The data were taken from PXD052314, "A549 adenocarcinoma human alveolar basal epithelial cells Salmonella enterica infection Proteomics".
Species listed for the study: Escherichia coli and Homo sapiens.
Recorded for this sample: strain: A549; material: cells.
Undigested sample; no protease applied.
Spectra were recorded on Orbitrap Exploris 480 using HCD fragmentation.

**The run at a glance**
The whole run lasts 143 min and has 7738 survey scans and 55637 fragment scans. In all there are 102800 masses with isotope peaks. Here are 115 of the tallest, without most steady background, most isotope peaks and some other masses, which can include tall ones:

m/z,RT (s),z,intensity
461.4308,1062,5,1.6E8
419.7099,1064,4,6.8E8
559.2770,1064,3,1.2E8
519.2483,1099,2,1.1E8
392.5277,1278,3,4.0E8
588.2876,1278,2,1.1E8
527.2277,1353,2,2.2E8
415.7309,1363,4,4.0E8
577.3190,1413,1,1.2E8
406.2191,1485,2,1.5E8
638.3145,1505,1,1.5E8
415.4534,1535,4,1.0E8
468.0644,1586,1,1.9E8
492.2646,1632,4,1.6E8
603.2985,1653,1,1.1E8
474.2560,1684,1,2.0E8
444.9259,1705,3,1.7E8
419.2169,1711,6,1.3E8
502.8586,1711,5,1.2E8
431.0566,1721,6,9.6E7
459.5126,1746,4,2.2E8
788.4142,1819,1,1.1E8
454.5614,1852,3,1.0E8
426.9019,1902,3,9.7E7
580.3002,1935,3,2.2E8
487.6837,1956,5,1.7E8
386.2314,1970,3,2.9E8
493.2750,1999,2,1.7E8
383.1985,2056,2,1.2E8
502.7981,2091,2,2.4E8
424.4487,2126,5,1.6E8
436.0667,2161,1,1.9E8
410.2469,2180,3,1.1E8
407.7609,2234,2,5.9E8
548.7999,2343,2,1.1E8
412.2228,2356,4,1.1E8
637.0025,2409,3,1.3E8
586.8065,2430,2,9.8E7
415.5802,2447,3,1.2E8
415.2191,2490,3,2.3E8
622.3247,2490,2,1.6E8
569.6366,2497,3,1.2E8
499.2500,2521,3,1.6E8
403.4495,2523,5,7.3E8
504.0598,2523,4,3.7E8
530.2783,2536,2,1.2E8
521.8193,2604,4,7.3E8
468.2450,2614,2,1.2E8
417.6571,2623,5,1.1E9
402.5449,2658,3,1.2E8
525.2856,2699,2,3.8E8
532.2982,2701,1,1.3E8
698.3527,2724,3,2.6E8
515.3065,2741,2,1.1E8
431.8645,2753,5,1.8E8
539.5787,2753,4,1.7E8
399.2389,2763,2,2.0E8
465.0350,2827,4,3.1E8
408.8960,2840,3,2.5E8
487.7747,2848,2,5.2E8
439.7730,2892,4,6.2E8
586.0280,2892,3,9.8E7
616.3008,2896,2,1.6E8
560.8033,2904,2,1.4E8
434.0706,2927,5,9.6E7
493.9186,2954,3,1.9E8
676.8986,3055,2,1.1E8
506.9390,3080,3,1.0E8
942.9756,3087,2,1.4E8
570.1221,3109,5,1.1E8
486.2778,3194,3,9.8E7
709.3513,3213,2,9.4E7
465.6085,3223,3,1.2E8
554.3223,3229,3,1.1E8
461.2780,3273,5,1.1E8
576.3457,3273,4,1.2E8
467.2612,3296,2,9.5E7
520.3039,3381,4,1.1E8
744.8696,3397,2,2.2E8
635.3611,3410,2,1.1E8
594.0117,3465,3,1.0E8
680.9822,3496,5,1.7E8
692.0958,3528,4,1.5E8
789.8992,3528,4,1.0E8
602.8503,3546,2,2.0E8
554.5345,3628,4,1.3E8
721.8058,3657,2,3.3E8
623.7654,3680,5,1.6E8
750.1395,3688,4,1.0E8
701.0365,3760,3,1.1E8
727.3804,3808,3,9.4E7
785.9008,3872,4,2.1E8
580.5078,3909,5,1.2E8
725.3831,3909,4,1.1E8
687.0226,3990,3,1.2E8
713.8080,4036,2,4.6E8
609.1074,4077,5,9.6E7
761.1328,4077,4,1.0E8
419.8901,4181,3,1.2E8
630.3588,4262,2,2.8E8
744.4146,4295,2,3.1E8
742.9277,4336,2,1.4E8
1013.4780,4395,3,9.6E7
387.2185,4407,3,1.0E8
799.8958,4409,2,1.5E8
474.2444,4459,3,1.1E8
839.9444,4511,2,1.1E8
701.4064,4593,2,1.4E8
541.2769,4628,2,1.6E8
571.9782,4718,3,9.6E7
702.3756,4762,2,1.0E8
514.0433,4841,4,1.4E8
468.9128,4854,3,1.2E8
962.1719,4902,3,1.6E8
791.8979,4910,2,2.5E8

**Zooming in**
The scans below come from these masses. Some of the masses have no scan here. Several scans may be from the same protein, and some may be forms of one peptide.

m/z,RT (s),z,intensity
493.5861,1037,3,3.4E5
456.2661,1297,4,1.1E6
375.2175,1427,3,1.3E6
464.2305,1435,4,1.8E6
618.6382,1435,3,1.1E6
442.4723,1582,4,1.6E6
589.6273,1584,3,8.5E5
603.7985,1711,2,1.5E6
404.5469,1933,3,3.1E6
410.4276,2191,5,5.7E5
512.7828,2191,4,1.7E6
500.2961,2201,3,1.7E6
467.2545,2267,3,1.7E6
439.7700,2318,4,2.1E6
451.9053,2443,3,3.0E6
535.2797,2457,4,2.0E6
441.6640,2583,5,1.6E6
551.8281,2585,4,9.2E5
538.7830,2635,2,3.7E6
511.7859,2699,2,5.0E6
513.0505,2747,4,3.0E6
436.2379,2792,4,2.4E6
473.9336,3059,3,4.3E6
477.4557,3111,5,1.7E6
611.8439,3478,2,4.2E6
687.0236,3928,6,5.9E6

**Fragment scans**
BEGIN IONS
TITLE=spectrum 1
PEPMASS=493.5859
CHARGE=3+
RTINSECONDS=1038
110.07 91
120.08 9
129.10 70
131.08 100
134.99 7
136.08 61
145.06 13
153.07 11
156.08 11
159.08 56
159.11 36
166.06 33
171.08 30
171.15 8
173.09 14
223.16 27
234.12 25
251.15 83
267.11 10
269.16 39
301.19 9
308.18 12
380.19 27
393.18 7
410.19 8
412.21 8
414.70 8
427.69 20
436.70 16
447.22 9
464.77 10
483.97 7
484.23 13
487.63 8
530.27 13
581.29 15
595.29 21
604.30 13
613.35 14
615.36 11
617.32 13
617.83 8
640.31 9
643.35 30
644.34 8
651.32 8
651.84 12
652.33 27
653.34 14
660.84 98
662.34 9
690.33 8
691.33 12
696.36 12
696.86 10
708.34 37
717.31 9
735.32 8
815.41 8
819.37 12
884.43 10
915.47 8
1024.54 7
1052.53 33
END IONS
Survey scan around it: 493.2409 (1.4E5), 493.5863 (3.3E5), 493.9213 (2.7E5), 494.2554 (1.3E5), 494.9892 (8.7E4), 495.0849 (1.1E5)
Assignments: {"imm. H": 110.07, "a(2)": 131.08, "internal SG": 145.06, "b(2)": 159.08, "y(2)-H2O": 251.15, "y(2)": 269.16, "y(8)-NH3++": 410.19, "b(6)": 530.27, "y(12)++": 617.32, "b(7)": 643.35, "y(6)": 651.32, "y(13)-H2O++": 651.84, "y(13)-NH3++": 652.33, "y(13)++": 660.84, "y(7)-H2O": 690.33, "y(14)++": 696.36, "y(7)": 708.34, "y(8)-NH3": 819.37}
Top candidate: SASGRAIQGGTSHHL (near certain)
Source protein: Bifunctional glutamate/proline--tRNA ligase (EPRS1, P07814)

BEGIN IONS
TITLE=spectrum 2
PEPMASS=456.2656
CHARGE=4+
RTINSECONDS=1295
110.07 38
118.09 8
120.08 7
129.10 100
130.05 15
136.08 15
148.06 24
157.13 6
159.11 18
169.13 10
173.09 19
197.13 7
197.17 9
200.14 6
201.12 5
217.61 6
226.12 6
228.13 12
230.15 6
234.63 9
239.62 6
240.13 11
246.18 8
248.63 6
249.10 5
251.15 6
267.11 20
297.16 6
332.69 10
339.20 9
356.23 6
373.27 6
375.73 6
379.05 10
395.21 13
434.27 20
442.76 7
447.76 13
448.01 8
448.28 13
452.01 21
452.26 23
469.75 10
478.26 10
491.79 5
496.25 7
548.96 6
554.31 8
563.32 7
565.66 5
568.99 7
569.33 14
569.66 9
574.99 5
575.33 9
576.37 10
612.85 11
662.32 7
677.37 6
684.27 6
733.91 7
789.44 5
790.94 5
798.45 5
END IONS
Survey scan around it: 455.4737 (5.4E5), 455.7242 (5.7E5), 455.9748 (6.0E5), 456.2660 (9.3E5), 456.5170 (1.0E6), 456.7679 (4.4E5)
Assignments: {"y(1)": 118.09, "imm. Y": 136.08, "y(2)": 246.18, "b(3)-NH3": 339.20, "b(3)": 356.23, "y(7)++": 434.27, "y(4)": 448.28, "precursor-NH3++++": 452.01, "precursor-NH3++++ isotope": 452.26, "b(8)-NH3++": 469.75, "b(8)++": 478.26, "y(8)++": 491.79, "b(14)+++": 568.99, "y(5)": 576.37, "y(10)++": 612.85, "y(11)++": 677.37, "y(12)++": 733.91, "y(13)++": 790.94}
Top candidate: KLNLENKDYKKTTKV (near certain)
Source protein: Bifunctional glutamate/proline--tRNA ligase (EPRS1, P07814)

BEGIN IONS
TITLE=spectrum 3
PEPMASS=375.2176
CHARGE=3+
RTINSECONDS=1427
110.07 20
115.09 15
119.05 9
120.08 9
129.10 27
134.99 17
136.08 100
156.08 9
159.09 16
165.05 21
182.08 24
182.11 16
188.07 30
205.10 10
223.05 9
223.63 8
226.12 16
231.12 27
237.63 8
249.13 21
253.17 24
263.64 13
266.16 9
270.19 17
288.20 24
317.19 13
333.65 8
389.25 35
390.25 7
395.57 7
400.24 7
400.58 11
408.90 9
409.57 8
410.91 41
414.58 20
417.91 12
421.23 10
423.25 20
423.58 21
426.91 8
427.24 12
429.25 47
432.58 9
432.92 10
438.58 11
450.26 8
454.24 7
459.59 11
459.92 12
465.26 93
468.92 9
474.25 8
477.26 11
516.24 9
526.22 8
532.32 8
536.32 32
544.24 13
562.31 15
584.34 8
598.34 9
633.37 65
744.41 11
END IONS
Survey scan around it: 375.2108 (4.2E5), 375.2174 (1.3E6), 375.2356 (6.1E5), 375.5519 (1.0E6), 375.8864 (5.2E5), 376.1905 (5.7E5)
Assignments: {"imm. H": 110.07, "imm. F": 120.08, "b(3)++": 182.11, "b(4)-NH3++": 237.63, "b(2)-NH3": 249.13, "b(2)": 266.16, "y(5)++": 317.19, "y(3)": 389.25, "y(7)-NH3++": 421.23, "b(4)-NH3": 474.25, "y(4)": 536.32, "y(5)": 633.37, "y(6)-NH3": 744.41}
Top candidate: KHPQPFLRT (near certain)
Source protein: Bifunctional glutamate/proline--tRNA ligase (EPRS1, P07814)

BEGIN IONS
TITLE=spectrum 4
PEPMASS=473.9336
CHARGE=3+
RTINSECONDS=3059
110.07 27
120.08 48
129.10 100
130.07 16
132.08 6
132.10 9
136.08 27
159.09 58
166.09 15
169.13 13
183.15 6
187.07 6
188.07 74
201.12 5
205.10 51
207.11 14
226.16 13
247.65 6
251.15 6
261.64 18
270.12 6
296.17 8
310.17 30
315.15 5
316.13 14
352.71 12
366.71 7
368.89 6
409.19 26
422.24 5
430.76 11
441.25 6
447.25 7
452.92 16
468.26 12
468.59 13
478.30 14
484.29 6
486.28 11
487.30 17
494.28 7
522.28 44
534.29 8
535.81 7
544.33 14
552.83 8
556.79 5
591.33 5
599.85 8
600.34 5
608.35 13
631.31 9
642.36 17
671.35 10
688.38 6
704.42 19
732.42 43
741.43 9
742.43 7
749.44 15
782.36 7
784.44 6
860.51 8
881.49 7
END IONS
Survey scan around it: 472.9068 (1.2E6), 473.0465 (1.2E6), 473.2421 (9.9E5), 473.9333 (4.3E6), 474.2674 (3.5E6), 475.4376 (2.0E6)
Assignments: {"imm. H": 110.07, "imm. W": 159.09, "y(1)": 205.10, "b(4)++": 261.64, "b(5)++": 310.17, "y(2)-H2O": 315.15, "y(2)-NH3": 316.13, "b(6)++": 366.71, "b(3)": 409.19, "b(7)-NH3++": 422.24, "b(7)++": 430.76, "y(7)-NH3++": 441.25, "precursor-NH3+++": 468.26, "precursor-NH3+++ isotope": 468.59, "b(8)-H2O++": 478.30, "b(8)++": 487.30, "a(4)": 494.28, "b(4)": 522.28, "b(9)-NH3++": 535.81, "b(9)++": 544.33, "b(10)-NH3++": 599.85, "b(10)++": 608.35, "y(5)-NH3": 671.35, "y(5)": 688.38, "a(6)": 704.42, "b(6)": 732.42, "y(6)-NH3": 784.44, "b(7)": 860.51, "y(7)-NH3": 881.49}
Top candidate: HRDLPIKLNQW (near certain)
Source protein: Bifunctional glutamate/proline--tRNA ligase (EPRS1, P07814)

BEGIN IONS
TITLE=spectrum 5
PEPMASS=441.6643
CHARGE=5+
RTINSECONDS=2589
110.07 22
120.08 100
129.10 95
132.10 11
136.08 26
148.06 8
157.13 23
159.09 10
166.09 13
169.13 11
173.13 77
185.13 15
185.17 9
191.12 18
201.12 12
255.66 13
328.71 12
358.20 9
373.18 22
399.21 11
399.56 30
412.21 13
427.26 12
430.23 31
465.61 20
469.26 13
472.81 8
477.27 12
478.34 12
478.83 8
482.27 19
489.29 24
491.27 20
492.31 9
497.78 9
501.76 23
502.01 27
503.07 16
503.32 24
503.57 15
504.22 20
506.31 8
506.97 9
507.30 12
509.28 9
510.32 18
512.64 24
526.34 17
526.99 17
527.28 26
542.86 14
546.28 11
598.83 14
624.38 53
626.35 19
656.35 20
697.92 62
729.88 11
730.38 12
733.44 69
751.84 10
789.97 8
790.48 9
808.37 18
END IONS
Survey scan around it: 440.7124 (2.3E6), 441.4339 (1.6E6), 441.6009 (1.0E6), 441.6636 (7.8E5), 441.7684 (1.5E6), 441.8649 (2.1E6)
Assignments: {"imm. F": 120.08, "imm. Y": 136.08, "b(4)": 430.23, "y(11)+++": 465.61, "y(12)+++": 489.29, "y(13)+++": 526.99, "b(5)": 527.28, "y(9)++": 542.86, "y(10)++": 624.38, "b(6)": 626.35, "y(11)++": 697.92, "y(12)++": 733.44, "y(13)++": 789.97, "y(13)++ isotope": 790.48}
Top candidate: KATEPVIAFYEKRGIVRKV (very likely)
Source protein: Adenylate kinase isoenzyme 1 (AK1, P00568)

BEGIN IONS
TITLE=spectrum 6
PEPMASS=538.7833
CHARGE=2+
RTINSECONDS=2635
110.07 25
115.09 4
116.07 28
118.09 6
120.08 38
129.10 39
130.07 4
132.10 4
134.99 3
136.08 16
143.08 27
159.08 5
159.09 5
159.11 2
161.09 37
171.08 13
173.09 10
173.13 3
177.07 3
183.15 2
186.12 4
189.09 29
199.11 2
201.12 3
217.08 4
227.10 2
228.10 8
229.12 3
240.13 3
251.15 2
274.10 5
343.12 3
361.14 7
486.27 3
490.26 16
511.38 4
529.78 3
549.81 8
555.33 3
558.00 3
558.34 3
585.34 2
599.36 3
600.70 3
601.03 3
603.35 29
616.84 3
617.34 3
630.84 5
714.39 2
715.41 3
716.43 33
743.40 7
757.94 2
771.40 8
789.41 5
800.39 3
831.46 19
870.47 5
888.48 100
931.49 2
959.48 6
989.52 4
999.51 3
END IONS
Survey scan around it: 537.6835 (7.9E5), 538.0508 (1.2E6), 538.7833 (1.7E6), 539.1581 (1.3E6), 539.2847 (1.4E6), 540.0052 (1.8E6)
Assignments: {"y(1)": 118.09, "internal TG": 159.08, "a(2)": 161.09, "b(2)-H2O": 171.08, "b(2)": 189.09, "internal SE": 217.08, "b(3)-H2O": 228.10, "y(2)-H2O": 229.12, "internal TGD": 274.10, "b(4)-H2O": 343.12, "b(4)": 361.14, "y(9)-H2O++": 486.27, "y(4)": 490.26, "precursor-H2O++": 529.78, "y(5)-H2O": 585.34, "y(5)": 603.35, "a(7)": 715.41, "y(6)": 716.43, "b(7)": 743.40, "y(7)": 831.46, "y(8)-H2O": 870.47, "y(8)": 888.48, "b(9)": 959.48, "y(9)": 989.52}
Top candidate: STGDLLRSEV (near certain)
Source protein: Adenylate kinase isoenzyme 1 (AK1, P00568)

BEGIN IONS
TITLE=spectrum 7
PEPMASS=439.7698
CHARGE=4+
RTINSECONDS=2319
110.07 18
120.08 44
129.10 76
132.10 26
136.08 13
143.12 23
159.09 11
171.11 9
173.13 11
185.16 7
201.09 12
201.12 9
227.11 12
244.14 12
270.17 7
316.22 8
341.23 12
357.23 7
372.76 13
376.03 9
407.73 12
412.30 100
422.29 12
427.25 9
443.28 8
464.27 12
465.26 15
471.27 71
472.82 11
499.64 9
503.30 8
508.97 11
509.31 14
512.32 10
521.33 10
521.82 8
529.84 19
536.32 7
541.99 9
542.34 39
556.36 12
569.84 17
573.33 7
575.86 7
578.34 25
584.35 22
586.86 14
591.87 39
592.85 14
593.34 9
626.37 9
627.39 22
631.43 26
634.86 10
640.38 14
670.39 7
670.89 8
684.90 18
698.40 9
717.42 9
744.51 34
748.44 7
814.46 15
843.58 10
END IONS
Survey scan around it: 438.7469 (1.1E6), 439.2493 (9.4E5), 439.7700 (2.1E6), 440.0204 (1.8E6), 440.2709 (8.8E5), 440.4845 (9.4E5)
Assignments: {"y(1)": 132.10, "b(2)-NH3": 227.11, "b(2)": 244.14, "y(5)++": 316.22, "b(3)": 357.23, "y(6)++": 372.76, "y(7)++": 422.29, "b(4)": 471.27, "y(8)++": 472.82, "y(9)-NH3++": 521.33, "y(9)++": 529.84, "a(5)": 556.36, "y(10)-NH3++": 578.34, "b(5)": 584.35, "y(10)++": 586.86, "y(5)": 631.43, "b(12)++": 670.89, "b(6)": 698.40, "y(6)": 744.51, "y(7)": 843.58}
Top candidate: SRLNLNNTVLSKRKL (near certain)
Source protein: Bifunctional glutamate/proline--tRNA ligase (EPRS1, P07814)

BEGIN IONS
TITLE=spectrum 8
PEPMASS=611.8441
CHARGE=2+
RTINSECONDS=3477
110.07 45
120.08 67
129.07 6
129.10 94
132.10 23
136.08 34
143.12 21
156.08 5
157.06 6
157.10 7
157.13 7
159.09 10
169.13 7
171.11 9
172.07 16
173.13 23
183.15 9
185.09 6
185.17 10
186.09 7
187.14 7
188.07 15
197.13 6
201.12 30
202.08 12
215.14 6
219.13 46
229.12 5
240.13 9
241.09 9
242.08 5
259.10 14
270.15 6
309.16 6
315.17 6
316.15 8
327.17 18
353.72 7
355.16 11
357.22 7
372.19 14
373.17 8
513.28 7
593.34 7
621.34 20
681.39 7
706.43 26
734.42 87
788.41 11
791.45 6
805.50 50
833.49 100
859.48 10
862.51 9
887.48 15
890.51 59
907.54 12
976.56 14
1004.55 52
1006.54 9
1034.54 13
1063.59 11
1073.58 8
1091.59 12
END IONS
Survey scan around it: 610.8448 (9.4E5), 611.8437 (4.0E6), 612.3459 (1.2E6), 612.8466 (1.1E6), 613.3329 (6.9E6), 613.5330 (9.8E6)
Assignments: {"internal VG-CO": 129.10, "y(1)": 132.10, "imm. Y": 136.08, "internal VG": 157.10, "internal GN": 172.07, "a(2)": 173.13, "b(2)": 201.12, "internal NS": 202.08, "y(2)": 219.13, "internal GNS-H2O": 241.09, "internal GNS": 259.10, "y(3)-H2O": 315.17, "y(3)-NH3": 316.15, "b(3)": 357.22, "y(4)-H2O": 372.19, "y(4)-NH3": 373.17, "a(5)": 593.34, "b(5)": 621.34, "a(6)": 706.43, "b(6)": 734.42, "a(7)": 805.50, "b(7)": 833.49, "a(8)": 862.51, "b(8)": 890.51, "a(9)": 976.56, "b(9)": 1004.55, "a(10)": 1063.59, "b(10)-H2O": 1073.58, "b(10)": 1091.59}
Top candidate: SLRTYLVGNSL (near certain)
Source protein: Bifunctional glutamate/proline--tRNA ligase (EPRS1, P07814)

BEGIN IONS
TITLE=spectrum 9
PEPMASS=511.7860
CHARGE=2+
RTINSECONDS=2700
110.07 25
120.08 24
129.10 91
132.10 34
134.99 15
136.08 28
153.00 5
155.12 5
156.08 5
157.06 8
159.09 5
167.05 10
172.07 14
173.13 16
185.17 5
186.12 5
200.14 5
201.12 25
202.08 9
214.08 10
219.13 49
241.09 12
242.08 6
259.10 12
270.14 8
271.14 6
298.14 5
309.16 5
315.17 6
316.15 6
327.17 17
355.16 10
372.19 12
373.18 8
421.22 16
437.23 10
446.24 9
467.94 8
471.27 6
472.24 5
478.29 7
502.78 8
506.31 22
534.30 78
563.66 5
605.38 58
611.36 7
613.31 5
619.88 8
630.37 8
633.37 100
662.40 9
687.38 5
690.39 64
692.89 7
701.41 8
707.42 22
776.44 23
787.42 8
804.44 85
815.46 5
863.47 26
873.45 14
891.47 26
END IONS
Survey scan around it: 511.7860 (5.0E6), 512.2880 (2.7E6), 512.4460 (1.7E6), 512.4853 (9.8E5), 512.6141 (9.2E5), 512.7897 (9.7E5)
Against scan 8, the neutral mass is about 200.12 Da lighter. Shared peaks include scan 8's y(1) and y(2). Shifted by that mass: scan 8's b(5) to 421.22 (b(3) here), b(6) to 534.30 (b(4) here), b(7) to 633.37 (b(5) here), b(8) to 690.39 (b(6) here), b(9) to 804.44 (b(7) here).
Assignments: {"y(1)": 132.10, "imm. Y": 136.08, "internal GN": 172.07, "y(2)-H2O": 201.12, "internal NS": 202.08, "y(2)": 219.13, "internal GNS-H2O": 241.09, "internal GNS": 259.10, "internal VGN": 271.14, "y(3)-H2O": 315.17, "y(3)-NH3": 316.15, "y(4)-H2O": 372.19, "y(4)-NH3": 373.18, "b(3)": 421.22, "b(8)-H2O++": 437.23, "b(8)++": 446.24, "y(5)-NH3": 472.24, "precursor-H2O++": 502.78, "a(4)": 506.31, "b(4)": 534.30, "a(5)": 605.38, "b(5)": 633.37, "a(6)": 662.40, "b(6)": 690.39, "a(7)": 776.44, "b(7)": 804.44, "a(8)": 863.47, "b(8)-H2O": 873.45, "b(8)": 891.47}
Top candidate: RTYLVGNSL (near certain)
Source protein: Bifunctional glutamate/proline--tRNA ligase (EPRS1, P07814)

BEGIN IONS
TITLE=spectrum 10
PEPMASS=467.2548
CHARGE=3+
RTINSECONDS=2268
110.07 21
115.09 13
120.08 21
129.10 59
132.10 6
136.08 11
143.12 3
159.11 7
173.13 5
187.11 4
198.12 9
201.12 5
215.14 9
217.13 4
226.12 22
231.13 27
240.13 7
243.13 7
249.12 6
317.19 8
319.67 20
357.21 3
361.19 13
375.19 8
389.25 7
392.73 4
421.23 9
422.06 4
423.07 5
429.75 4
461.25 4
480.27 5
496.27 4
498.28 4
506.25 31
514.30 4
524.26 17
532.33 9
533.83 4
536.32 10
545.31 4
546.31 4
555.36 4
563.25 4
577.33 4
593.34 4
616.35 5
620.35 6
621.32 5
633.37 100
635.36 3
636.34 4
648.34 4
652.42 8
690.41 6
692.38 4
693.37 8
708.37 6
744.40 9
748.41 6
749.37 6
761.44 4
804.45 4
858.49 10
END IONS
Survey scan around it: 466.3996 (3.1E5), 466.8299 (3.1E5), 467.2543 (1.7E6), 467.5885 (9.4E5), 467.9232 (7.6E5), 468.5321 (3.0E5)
Relative to scan 3, this peptide measures about 276.11 Da heavier. Shared peaks include that scan's y(3), y(4), y(5) and y(5)++.
Assignments: {"imm. H": 110.07, "imm. F": 120.08, "internal PQ-CO": 198.12, "internal PQ": 226.12, "a(2)": 249.12, "y(5)++": 317.19, "b(6)-H2O++": 375.19, "y(3)": 389.25, "y(7)-NH3++": 421.23, "y(7)++": 429.75, "precursor-H2O+++": 461.25, "y(8)++": 498.28, "b(8)++": 506.25, "b(4)-H2O": 524.26, "y(4)": 536.32, "y(5)-NH3": 616.35, "b(5)-H2O": 621.32, "y(5)": 633.37, "y(6)-NH3": 744.40, "b(6)-H2O": 749.37, "y(6)": 761.44, "y(7)": 858.49}
Top candidate: EFKHPQPFLRT (near certain)
Source protein: Bifunctional glutamate/proline--tRNA ligase (EPRS1, P07814)

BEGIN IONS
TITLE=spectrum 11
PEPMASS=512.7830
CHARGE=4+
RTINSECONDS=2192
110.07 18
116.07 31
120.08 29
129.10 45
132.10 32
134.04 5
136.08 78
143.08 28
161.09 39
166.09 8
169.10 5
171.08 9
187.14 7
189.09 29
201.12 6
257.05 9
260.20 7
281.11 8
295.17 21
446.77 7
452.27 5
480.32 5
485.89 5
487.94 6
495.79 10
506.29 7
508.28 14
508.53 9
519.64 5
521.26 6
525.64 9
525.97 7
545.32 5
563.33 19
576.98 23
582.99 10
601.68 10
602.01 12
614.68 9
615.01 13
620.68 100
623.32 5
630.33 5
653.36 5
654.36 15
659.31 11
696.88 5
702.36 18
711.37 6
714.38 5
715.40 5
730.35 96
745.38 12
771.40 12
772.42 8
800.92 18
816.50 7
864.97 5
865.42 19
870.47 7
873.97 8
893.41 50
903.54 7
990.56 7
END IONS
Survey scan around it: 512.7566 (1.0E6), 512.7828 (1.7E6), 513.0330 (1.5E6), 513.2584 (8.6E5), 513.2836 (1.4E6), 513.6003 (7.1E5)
Assignments: {"y(1)": 132.10, "a(2)": 161.09, "b(2)-H2O": 171.08, "b(2)": 189.09, "y(2)": 260.20, "y(9)++": 452.27, "y(14)+++": 487.94, "y(10)++": 495.79, "precursor-H2O++++": 508.28, "precursor-NH3++++": 508.53, "b(10)-NH3++": 521.26, "y(15)+++": 525.64, "y(11)++": 545.32, "y(16)+++": 563.33, "y(17)+++": 601.68, "y(17)+++ isotope": 602.01, "y(18)+++": 620.68, "y(13)++": 653.36, "y(19)+++": 654.36, "y(8)": 816.50, "y(9)": 903.54, "y(10)": 990.56}
Top candidate: STGDLLRSEVSSGSARGKKL (near certain)
Source protein: Adenylate kinase isoenzyme 1 (AK1, P00568)

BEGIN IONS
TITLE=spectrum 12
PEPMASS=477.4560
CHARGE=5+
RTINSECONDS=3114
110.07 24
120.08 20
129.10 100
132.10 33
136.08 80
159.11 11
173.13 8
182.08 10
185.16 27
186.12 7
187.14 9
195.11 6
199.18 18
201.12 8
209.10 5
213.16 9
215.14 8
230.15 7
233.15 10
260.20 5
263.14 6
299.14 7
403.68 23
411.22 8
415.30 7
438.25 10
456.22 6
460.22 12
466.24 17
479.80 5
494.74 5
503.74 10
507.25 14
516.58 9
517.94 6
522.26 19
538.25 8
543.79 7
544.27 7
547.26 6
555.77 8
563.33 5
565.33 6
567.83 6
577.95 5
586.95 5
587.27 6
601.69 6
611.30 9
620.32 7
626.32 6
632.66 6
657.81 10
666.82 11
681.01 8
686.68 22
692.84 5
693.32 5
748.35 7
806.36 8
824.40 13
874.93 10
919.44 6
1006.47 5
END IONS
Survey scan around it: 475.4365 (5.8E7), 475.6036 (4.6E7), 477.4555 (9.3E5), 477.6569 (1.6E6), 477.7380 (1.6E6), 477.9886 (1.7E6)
Assignments: -
Top candidate: none found

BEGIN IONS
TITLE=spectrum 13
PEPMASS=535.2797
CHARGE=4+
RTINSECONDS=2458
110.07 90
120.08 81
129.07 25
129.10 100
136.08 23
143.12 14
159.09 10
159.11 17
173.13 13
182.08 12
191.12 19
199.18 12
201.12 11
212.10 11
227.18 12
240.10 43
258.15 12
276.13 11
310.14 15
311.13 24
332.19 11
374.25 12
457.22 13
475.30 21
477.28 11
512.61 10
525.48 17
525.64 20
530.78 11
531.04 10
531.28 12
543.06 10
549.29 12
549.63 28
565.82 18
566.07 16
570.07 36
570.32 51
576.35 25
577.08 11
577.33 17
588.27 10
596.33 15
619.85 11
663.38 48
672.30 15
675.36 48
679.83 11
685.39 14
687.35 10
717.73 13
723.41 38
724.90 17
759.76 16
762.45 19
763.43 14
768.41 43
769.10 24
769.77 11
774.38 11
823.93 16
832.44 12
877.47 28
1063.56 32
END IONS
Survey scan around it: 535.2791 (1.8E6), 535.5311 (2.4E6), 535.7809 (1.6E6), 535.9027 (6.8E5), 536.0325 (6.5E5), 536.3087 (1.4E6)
Assignments: {"imm. F": 120.08, "imm. W": 159.09, "b(2)-NH3": 240.10, "internal VGT": 258.15, "internal FQ": 276.13, "b(3)-NH3": 311.13, "y(6)++": 332.19, "y(3)": 374.25, "b(4)-H2O": 457.22, "y(4)": 475.30, "y(14)+++": 512.61, "precursor-H2O++++": 530.78, "y(5)": 576.35, "y(10)++": 596.33, "y(6)": 663.38, "b(6)-H2O": 672.30, "y(12)++": 675.36, "b(12)-H2O++": 679.83, "y(13)++": 724.90, "y(7)": 762.45, "y(14)++": 768.41, "y(15)-NH3++": 823.93, "y(15)++": 832.44, "y(8)": 877.47, "y(9)": 1063.56}
Top candidate: QQAFQSVGTKWDVSTTKAR (near certain)
Source protein: Bifunctional glutamate/proline--tRNA ligase (EPRS1, P07814)

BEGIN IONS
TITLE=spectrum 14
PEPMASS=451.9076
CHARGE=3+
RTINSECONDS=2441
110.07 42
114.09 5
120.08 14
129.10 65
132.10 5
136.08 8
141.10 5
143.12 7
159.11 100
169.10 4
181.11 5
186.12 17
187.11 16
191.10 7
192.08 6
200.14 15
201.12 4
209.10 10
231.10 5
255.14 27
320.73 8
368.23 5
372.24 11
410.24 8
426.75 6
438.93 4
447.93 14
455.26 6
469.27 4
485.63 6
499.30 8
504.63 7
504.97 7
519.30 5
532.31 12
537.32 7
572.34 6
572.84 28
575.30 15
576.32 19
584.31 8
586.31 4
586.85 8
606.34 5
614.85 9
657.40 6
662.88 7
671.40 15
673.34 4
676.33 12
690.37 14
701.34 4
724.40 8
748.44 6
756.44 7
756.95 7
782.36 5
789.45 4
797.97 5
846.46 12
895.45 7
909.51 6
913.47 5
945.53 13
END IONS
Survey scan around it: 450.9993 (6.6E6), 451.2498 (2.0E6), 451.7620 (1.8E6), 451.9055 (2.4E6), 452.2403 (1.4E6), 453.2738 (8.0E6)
Assignments: {"imm. H": 110.07, "a(2)": 159.11, "b(2)-H2O": 169.10, "b(2)": 187.11, "y(2)": 255.14, "y(3)": 368.23, "y(7)++": 426.75, "y(8)++": 455.26, "y(10)-H2O++": 575.30, "y(10)++": 584.31, "y(6)": 724.40, "y(8)": 909.51}
Top candidate: SVEEGKENILHV (very likely)
Source protein: Bifunctional glutamate/proline--tRNA ligase (EPRS1, P07814)

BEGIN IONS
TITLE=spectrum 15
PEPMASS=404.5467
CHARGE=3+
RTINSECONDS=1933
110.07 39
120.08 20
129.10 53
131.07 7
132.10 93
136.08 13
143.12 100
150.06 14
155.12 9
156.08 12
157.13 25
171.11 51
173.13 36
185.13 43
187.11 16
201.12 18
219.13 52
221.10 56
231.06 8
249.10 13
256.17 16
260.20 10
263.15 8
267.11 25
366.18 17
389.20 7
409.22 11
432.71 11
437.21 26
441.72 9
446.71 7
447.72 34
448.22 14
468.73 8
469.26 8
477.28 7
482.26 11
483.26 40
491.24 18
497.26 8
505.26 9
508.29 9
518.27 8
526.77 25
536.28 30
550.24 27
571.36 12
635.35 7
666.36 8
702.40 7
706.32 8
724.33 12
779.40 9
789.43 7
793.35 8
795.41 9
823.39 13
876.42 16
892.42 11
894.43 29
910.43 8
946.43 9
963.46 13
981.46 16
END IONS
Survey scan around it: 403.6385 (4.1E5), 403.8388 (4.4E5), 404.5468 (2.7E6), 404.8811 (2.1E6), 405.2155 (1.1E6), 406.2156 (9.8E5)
Assignments: {"imm. H": 110.07, "y(1)": 132.10, "a(2)": 143.12, "b(2)": 171.11, "y(2)-H2O": 201.12, "y(2)": 219.13, "internal VEH": 366.18, "a(4)": 409.22, "b(4)": 437.21, "b(8)++": 447.72, "a(5)": 508.29, "b(5)-H2O": 518.27, "b(5)": 536.28, "b(7)": 779.40, "b(8)-H2O": 876.42, "b(8)": 894.43}
Top candidate: AVEHVKDDVSI (near certain)
Source protein: Bifunctional glutamate/proline--tRNA ligase (EPRS1, P07814)

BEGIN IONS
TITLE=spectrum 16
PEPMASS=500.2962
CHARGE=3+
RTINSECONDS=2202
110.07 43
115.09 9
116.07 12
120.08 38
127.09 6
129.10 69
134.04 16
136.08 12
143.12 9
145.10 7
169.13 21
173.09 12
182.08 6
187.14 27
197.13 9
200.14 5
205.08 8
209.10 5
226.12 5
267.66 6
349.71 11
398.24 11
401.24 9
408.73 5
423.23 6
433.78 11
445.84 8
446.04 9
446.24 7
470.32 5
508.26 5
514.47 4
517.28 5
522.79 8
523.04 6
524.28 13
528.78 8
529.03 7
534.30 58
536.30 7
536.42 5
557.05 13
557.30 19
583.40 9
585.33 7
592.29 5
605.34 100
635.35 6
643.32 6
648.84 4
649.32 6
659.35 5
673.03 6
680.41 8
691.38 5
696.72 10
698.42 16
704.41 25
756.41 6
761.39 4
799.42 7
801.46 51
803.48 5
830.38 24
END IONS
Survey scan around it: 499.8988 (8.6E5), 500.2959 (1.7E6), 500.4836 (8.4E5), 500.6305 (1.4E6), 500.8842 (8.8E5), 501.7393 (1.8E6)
Assignments: {"imm. Y": 136.08, "b(2)-NH3": 226.12, "y(4)++": 267.66, "b(6)++": 349.71, "b(7)++": 398.24, "y(7)++": 401.24, "y(4)-NH3": 517.28, "y(4)": 534.30, "b(5)": 583.40, "y(5)": 605.34, "b(6)-H2O": 680.41, "b(6)": 698.42, "y(6)": 704.41, "y(7)": 801.46}
Top candidate: NKKVIDPVAPRYV (near certain)
Source protein: Bifunctional glutamate/proline--tRNA ligase (EPRS1, P07814)

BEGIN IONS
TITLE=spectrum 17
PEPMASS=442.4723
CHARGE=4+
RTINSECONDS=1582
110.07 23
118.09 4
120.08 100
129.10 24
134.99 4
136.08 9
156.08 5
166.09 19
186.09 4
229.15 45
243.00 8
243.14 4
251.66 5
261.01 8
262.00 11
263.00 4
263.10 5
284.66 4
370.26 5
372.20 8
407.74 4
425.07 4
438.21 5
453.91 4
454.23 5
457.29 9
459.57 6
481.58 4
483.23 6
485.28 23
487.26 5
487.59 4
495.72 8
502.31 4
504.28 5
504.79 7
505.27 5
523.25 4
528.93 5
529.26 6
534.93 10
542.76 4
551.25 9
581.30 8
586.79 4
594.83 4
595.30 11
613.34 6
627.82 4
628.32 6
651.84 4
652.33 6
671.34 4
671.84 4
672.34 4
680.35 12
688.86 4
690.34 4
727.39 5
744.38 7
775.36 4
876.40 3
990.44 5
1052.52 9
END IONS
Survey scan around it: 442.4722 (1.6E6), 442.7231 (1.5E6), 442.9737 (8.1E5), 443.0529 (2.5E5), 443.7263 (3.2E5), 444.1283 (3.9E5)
Assignments: {"imm. H": 110.07, "imm. F": 120.08, "y(1)": 166.09, "internal QG": 186.09, "b(5)++": 243.14, "y(2)-NH3": 263.10, "b(4)": 372.20, "precursor-NH3++++": 438.21, "b(14)+++": 453.91, "a(5)": 457.29, "b(5)": 485.28, "b(12)-NH3++": 586.79, "b(12)++": 595.30, "b(6)": 613.34, "b(13)++": 651.84, "b(13)++ isotope": 652.33, "b(14)-H2O++": 671.34, "b(14)-NH3++": 671.84, "b(14)-NH3++ isotope": 672.34, "b(14)++": 680.35, "b(8)": 727.39, "b(15)++": 744.38, "b(11)": 1052.52}
Top candidate: SGRAIQGGTSHHLGQNF (near certain)
Source protein: Bifunctional glutamate/proline--tRNA ligase (EPRS1, P07814)

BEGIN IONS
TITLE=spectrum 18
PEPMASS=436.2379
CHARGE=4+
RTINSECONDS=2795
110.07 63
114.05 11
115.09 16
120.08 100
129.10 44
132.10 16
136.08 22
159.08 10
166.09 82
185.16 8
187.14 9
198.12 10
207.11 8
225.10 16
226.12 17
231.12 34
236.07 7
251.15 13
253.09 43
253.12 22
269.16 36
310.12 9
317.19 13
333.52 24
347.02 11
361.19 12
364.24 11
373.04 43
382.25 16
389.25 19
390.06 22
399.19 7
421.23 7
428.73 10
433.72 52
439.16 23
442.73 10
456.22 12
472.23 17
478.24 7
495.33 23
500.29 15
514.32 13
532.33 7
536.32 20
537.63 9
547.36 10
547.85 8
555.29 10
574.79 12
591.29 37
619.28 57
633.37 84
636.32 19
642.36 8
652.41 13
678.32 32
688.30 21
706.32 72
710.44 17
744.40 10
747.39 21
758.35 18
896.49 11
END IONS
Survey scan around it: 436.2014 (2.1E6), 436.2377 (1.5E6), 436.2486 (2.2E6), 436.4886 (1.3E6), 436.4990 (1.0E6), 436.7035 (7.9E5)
Compared with scan 10, the neutral mass is about 342.18 Da heavier. Shared peaks include that scan's y(3), y(4), y(5) and y(5)++.
Assignments: {"imm. H": 110.07, "imm. F": 120.08, "y(5)++": 317.19, "y(3)": 389.25, "y(7)-NH3++": 421.23, "b(6)-H2O++": 433.72, "b(6)++": 442.73, "b(3)": 472.23, "internal PFLR": 514.32, "y(4)": 536.32, "b(8)++": 555.29, "internal WEFK": 591.29, "y(5)": 633.37, "y(6)-NH3": 744.40, "b(5)": 747.39}
Top candidate: RWEFKHPQPFLRT (near certain)
Source protein: Bifunctional glutamate/proline--tRNA ligase (EPRS1, P07814)
Probably co-isolated: DHGEPIGRGTKVILHL [z=4] - y(1) 132.10, b(2) 253.09, y(2) 269.16, b(3) 310.12, y(3) 382.25, b(4) 439.16, b(7) 706.32

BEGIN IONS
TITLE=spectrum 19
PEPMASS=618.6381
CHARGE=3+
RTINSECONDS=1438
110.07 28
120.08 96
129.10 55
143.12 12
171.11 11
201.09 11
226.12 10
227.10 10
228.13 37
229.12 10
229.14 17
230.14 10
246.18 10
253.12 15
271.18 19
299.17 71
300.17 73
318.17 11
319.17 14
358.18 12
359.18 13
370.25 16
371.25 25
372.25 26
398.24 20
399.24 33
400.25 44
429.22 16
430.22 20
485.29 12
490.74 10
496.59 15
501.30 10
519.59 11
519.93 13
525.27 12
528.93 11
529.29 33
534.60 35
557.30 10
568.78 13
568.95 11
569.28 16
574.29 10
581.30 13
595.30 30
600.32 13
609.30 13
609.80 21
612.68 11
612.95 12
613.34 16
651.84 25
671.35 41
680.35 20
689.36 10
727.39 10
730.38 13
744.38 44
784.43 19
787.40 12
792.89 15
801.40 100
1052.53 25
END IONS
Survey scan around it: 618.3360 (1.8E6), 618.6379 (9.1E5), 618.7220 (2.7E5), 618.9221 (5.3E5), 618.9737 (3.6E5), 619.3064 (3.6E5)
Against scan 17, this peptide measures about 87.03 Da heavier. Shared peaks include that scan's b(5), b(6), b(8), b(11), b(12)++, b(13)++, b(14)++ and b(15)++. Moved by the same mass: that scan's y(1) to 253.12 (y(2) here).
Assignments: {"imm. H": 110.07, "imm. F": 120.08, "y(2)": 253.12, "internal IQG": 299.17, "b(5)": 485.29, "b(12)++": 595.30, "b(6)": 613.34, "b(13)++": 651.84, "b(14)-H2O++": 671.35, "b(14)++": 680.35, "b(8)": 727.39, "b(15)++": 744.38, "b(16)-NH3++": 792.89, "b(16)++": 801.40, "b(11)": 1052.53}
Top candidate: SGRAIQGGTSHHLGQNFS (near certain)
Source protein: Bifunctional glutamate/proline--tRNA ligase (EPRS1, P07814)

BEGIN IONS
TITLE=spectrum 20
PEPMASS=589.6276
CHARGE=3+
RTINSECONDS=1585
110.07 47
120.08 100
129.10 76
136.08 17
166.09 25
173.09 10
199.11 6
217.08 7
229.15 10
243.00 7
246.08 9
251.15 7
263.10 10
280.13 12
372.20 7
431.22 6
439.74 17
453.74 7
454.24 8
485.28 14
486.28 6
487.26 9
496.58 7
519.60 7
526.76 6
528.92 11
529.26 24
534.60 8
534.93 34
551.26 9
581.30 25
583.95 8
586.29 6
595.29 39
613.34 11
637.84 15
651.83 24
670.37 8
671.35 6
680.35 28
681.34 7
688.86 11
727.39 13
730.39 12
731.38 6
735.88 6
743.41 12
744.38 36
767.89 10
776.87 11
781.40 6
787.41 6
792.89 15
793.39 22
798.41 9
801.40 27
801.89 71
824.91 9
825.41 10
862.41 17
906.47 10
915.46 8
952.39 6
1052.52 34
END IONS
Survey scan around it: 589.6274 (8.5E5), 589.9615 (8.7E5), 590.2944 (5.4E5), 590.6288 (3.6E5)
The same neutral mass as scan 17, at another charge and at about the same time. Recurring here: scan 17's b(6), b(8), b(11), b(12)++, b(13)++, b(14)++, b(15)++ and y(1).
Assignments: {"imm. H": 110.07, "imm. F": 120.08, "y(1)": 166.09, "internal HL": 251.15, "y(2)-NH3": 263.10, "y(2)": 280.13, "b(4)": 372.20, "b(5)": 485.28, "b(11)++": 526.76, "precursor-NH3+++": 583.95, "b(12)-H2O++": 586.29, "b(12)++": 595.29, "b(6)": 613.34, "b(13)++": 651.83, "b(7)": 670.37, "b(14)-H2O++": 671.35, "b(14)++": 680.35, "b(8)": 727.39, "b(15)++": 744.38, "b(16)-NH3++": 792.89, "b(16)++": 801.40, "b(10)": 915.46, "b(11)": 1052.52}
Top candidate: SGRAIQGGTSHHLGQNF (near certain)
Source protein: Bifunctional glutamate/proline--tRNA ligase (EPRS1, P07814)

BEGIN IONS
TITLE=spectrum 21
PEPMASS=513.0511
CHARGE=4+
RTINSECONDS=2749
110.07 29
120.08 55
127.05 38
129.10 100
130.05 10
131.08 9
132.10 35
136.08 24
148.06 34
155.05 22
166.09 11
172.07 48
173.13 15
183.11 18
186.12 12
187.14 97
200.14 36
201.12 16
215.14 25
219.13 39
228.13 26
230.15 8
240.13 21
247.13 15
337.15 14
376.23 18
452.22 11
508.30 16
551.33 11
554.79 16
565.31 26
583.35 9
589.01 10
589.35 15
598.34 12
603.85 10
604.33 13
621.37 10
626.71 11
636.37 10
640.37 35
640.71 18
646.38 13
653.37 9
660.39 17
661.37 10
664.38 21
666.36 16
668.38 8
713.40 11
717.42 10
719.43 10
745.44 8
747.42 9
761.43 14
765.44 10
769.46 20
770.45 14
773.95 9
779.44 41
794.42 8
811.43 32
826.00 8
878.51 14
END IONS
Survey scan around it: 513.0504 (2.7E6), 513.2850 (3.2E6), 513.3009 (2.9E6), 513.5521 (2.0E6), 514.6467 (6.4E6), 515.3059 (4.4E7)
Assignments: {"imm. H": 110.07, "y(1)": 132.10, "b(2)-NH3": 155.05, "b(2)": 172.07, "y(2)-H2O": 201.12, "y(2)": 219.13, "b(10)-H2O++": 551.33, "y(16)+++": 589.01, "y(16)+++ isotope": 589.35, "y(11)++": 598.34, "y(17)+++": 626.71, "y(7)": 745.44, "y(14)++": 769.46, "y(15)++": 826.00}
Top candidate: GNLNITKIHKNADGKIISL (very likely)
Source protein: Bifunctional glutamate/proline--tRNA ligase (EPRS1, P07814)

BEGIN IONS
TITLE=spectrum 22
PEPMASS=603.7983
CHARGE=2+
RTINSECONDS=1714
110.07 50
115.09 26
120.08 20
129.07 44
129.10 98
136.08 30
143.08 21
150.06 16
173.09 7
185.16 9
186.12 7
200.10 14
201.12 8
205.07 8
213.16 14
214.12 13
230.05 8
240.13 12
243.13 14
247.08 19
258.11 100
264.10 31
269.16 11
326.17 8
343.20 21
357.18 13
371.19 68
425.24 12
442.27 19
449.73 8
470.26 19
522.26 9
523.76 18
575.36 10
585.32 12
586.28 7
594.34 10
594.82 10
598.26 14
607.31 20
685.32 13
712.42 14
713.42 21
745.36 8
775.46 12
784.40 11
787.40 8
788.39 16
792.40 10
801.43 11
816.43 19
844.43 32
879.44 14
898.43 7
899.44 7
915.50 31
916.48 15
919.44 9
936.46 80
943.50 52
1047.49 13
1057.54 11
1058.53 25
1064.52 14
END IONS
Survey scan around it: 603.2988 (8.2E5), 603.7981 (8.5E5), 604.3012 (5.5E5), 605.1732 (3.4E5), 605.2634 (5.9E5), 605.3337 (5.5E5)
Assignments: {"a(2)": 115.09, "b(2)": 143.08, "y(1)": 150.06, "y(2)-NH3": 247.08, "y(2)": 264.10, "y(10)-H2O++": 523.76, "b(8)": 745.36, "y(7)": 792.40, "b(9)": 844.43, "y(8)": 879.44, "a(10)": 915.50, "y(9)-NH3": 919.44, "y(9)": 936.46, "b(10)": 943.50, "y(10)-NH3": 1047.49, "b(11)": 1057.54, "y(10)": 1064.52}
Top candidate: AAQGSSRSVVNM (near certain)
Source protein: Bifunctional glutamate/proline--tRNA ligase (EPRS1, P07814)

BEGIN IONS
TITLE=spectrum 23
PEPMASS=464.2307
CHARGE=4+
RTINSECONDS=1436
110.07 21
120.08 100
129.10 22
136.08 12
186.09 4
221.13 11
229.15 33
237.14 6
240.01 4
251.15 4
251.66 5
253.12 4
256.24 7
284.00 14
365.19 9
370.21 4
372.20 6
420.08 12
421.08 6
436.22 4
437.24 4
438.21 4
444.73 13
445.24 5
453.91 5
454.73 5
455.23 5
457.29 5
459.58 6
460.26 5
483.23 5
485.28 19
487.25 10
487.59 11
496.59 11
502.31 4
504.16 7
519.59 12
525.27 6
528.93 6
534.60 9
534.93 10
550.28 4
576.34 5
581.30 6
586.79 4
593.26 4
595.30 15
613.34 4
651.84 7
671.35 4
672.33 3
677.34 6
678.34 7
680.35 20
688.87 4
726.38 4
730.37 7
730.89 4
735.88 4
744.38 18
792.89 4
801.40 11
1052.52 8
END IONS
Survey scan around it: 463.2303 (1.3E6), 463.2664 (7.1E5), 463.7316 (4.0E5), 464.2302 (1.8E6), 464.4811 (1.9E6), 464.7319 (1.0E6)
Same neutral mass as scan 19, at another charge and at about the same time. The peaks in common include that scan's b(6), b(11), b(12)++, b(13)++, b(14)++, b(15)++, b(16)++ and y(2).
Assignments: {"imm. H": 110.07, "imm. F": 120.08, "internal QG": 186.09, "internal HL": 251.15, "y(2)": 253.12, "b(4)": 372.20, "b(14)+++": 453.91, "b(5)": 485.28, "b(15)+++": 496.59, "b(16)+++": 534.60, "b(16)+++ isotope": 534.93, "b(12)++": 595.30, "b(6)": 613.34, "b(13)++": 651.84, "b(14)++": 680.35, "b(15)++": 744.38, "b(16)-NH3++": 792.89, "b(16)++": 801.40, "b(11)": 1052.52}
Top candidate: SGRAIQGGTSHHLGQNFS (near certain)
Source protein: Bifunctional glutamate/proline--tRNA ligase (EPRS1, P07814)

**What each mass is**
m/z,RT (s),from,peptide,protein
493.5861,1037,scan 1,SASGRAIQGGTSHHL,EPRS1
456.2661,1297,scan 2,KLNLENKDYKKTTKV,EPRS1
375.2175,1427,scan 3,KHPQPFLRT,EPRS1
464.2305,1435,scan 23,SGRAIQGGTSHHLGQNFS,EPRS1
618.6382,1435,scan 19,SGRAIQGGTSHHLGQNFS,EPRS1
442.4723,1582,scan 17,SGRAIQGGTSHHLGQNF,EPRS1
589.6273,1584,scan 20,SGRAIQGGTSHHLGQNF,EPRS1
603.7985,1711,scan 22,AAQGSSRSVVNM,EPRS1
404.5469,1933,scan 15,AVEHVKDDVSI,EPRS1
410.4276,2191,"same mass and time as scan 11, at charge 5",STGDLLRSEVSSGSARGKKL,AK1
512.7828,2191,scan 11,STGDLLRSEVSSGSARGKKL,AK1
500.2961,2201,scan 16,NKKVIDPVAPRYV,EPRS1
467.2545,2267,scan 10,EFKHPQPFLRT,EPRS1
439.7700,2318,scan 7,SRLNLNNTVLSKRKL,EPRS1
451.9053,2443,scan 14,SVEEGKENILHV,EPRS1
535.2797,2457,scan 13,QQAFQSVGTKWDVSTTKAR,EPRS1
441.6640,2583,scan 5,KATEPVIAFYEKRGIVRKV,AK1
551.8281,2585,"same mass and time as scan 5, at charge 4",KATEPVIAFYEKRGIVRKV,AK1
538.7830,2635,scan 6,STGDLLRSEV,AK1
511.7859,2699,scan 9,RTYLVGNSL,EPRS1
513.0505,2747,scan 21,GNLNITKIHKNADGKIISL,EPRS1
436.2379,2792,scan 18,RWEFKHPQPFLRT,EPRS1
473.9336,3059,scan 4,HRDLPIKLNQW,EPRS1
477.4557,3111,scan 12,unknown,-
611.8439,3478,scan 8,SLRTYLVGNSL,EPRS1
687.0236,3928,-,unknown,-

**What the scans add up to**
- Scans 1, 2, 3, 4, 7, 8, 9, 10, 13, 14, 15, 16, 17, 18, 19, 20, 21, 22 and 23: 17 peptides of Bifunctional glutamate/proline--tRNA ligase (EPRS1, P07814). These scans cover residues 20-42, 107-117, 157-175, 424-438, 476-487, 496-508, 572-590, 593-607, 1137-1147, 1152-1164 and 1230-1249 of its 1512 residues.
- Scans 5, 6 and 11: 3 peptides of Adenylate kinase isoenzyme 1 (AK1, P00568). These scans cover residues 38-57 and 155-173 of its 194 residues.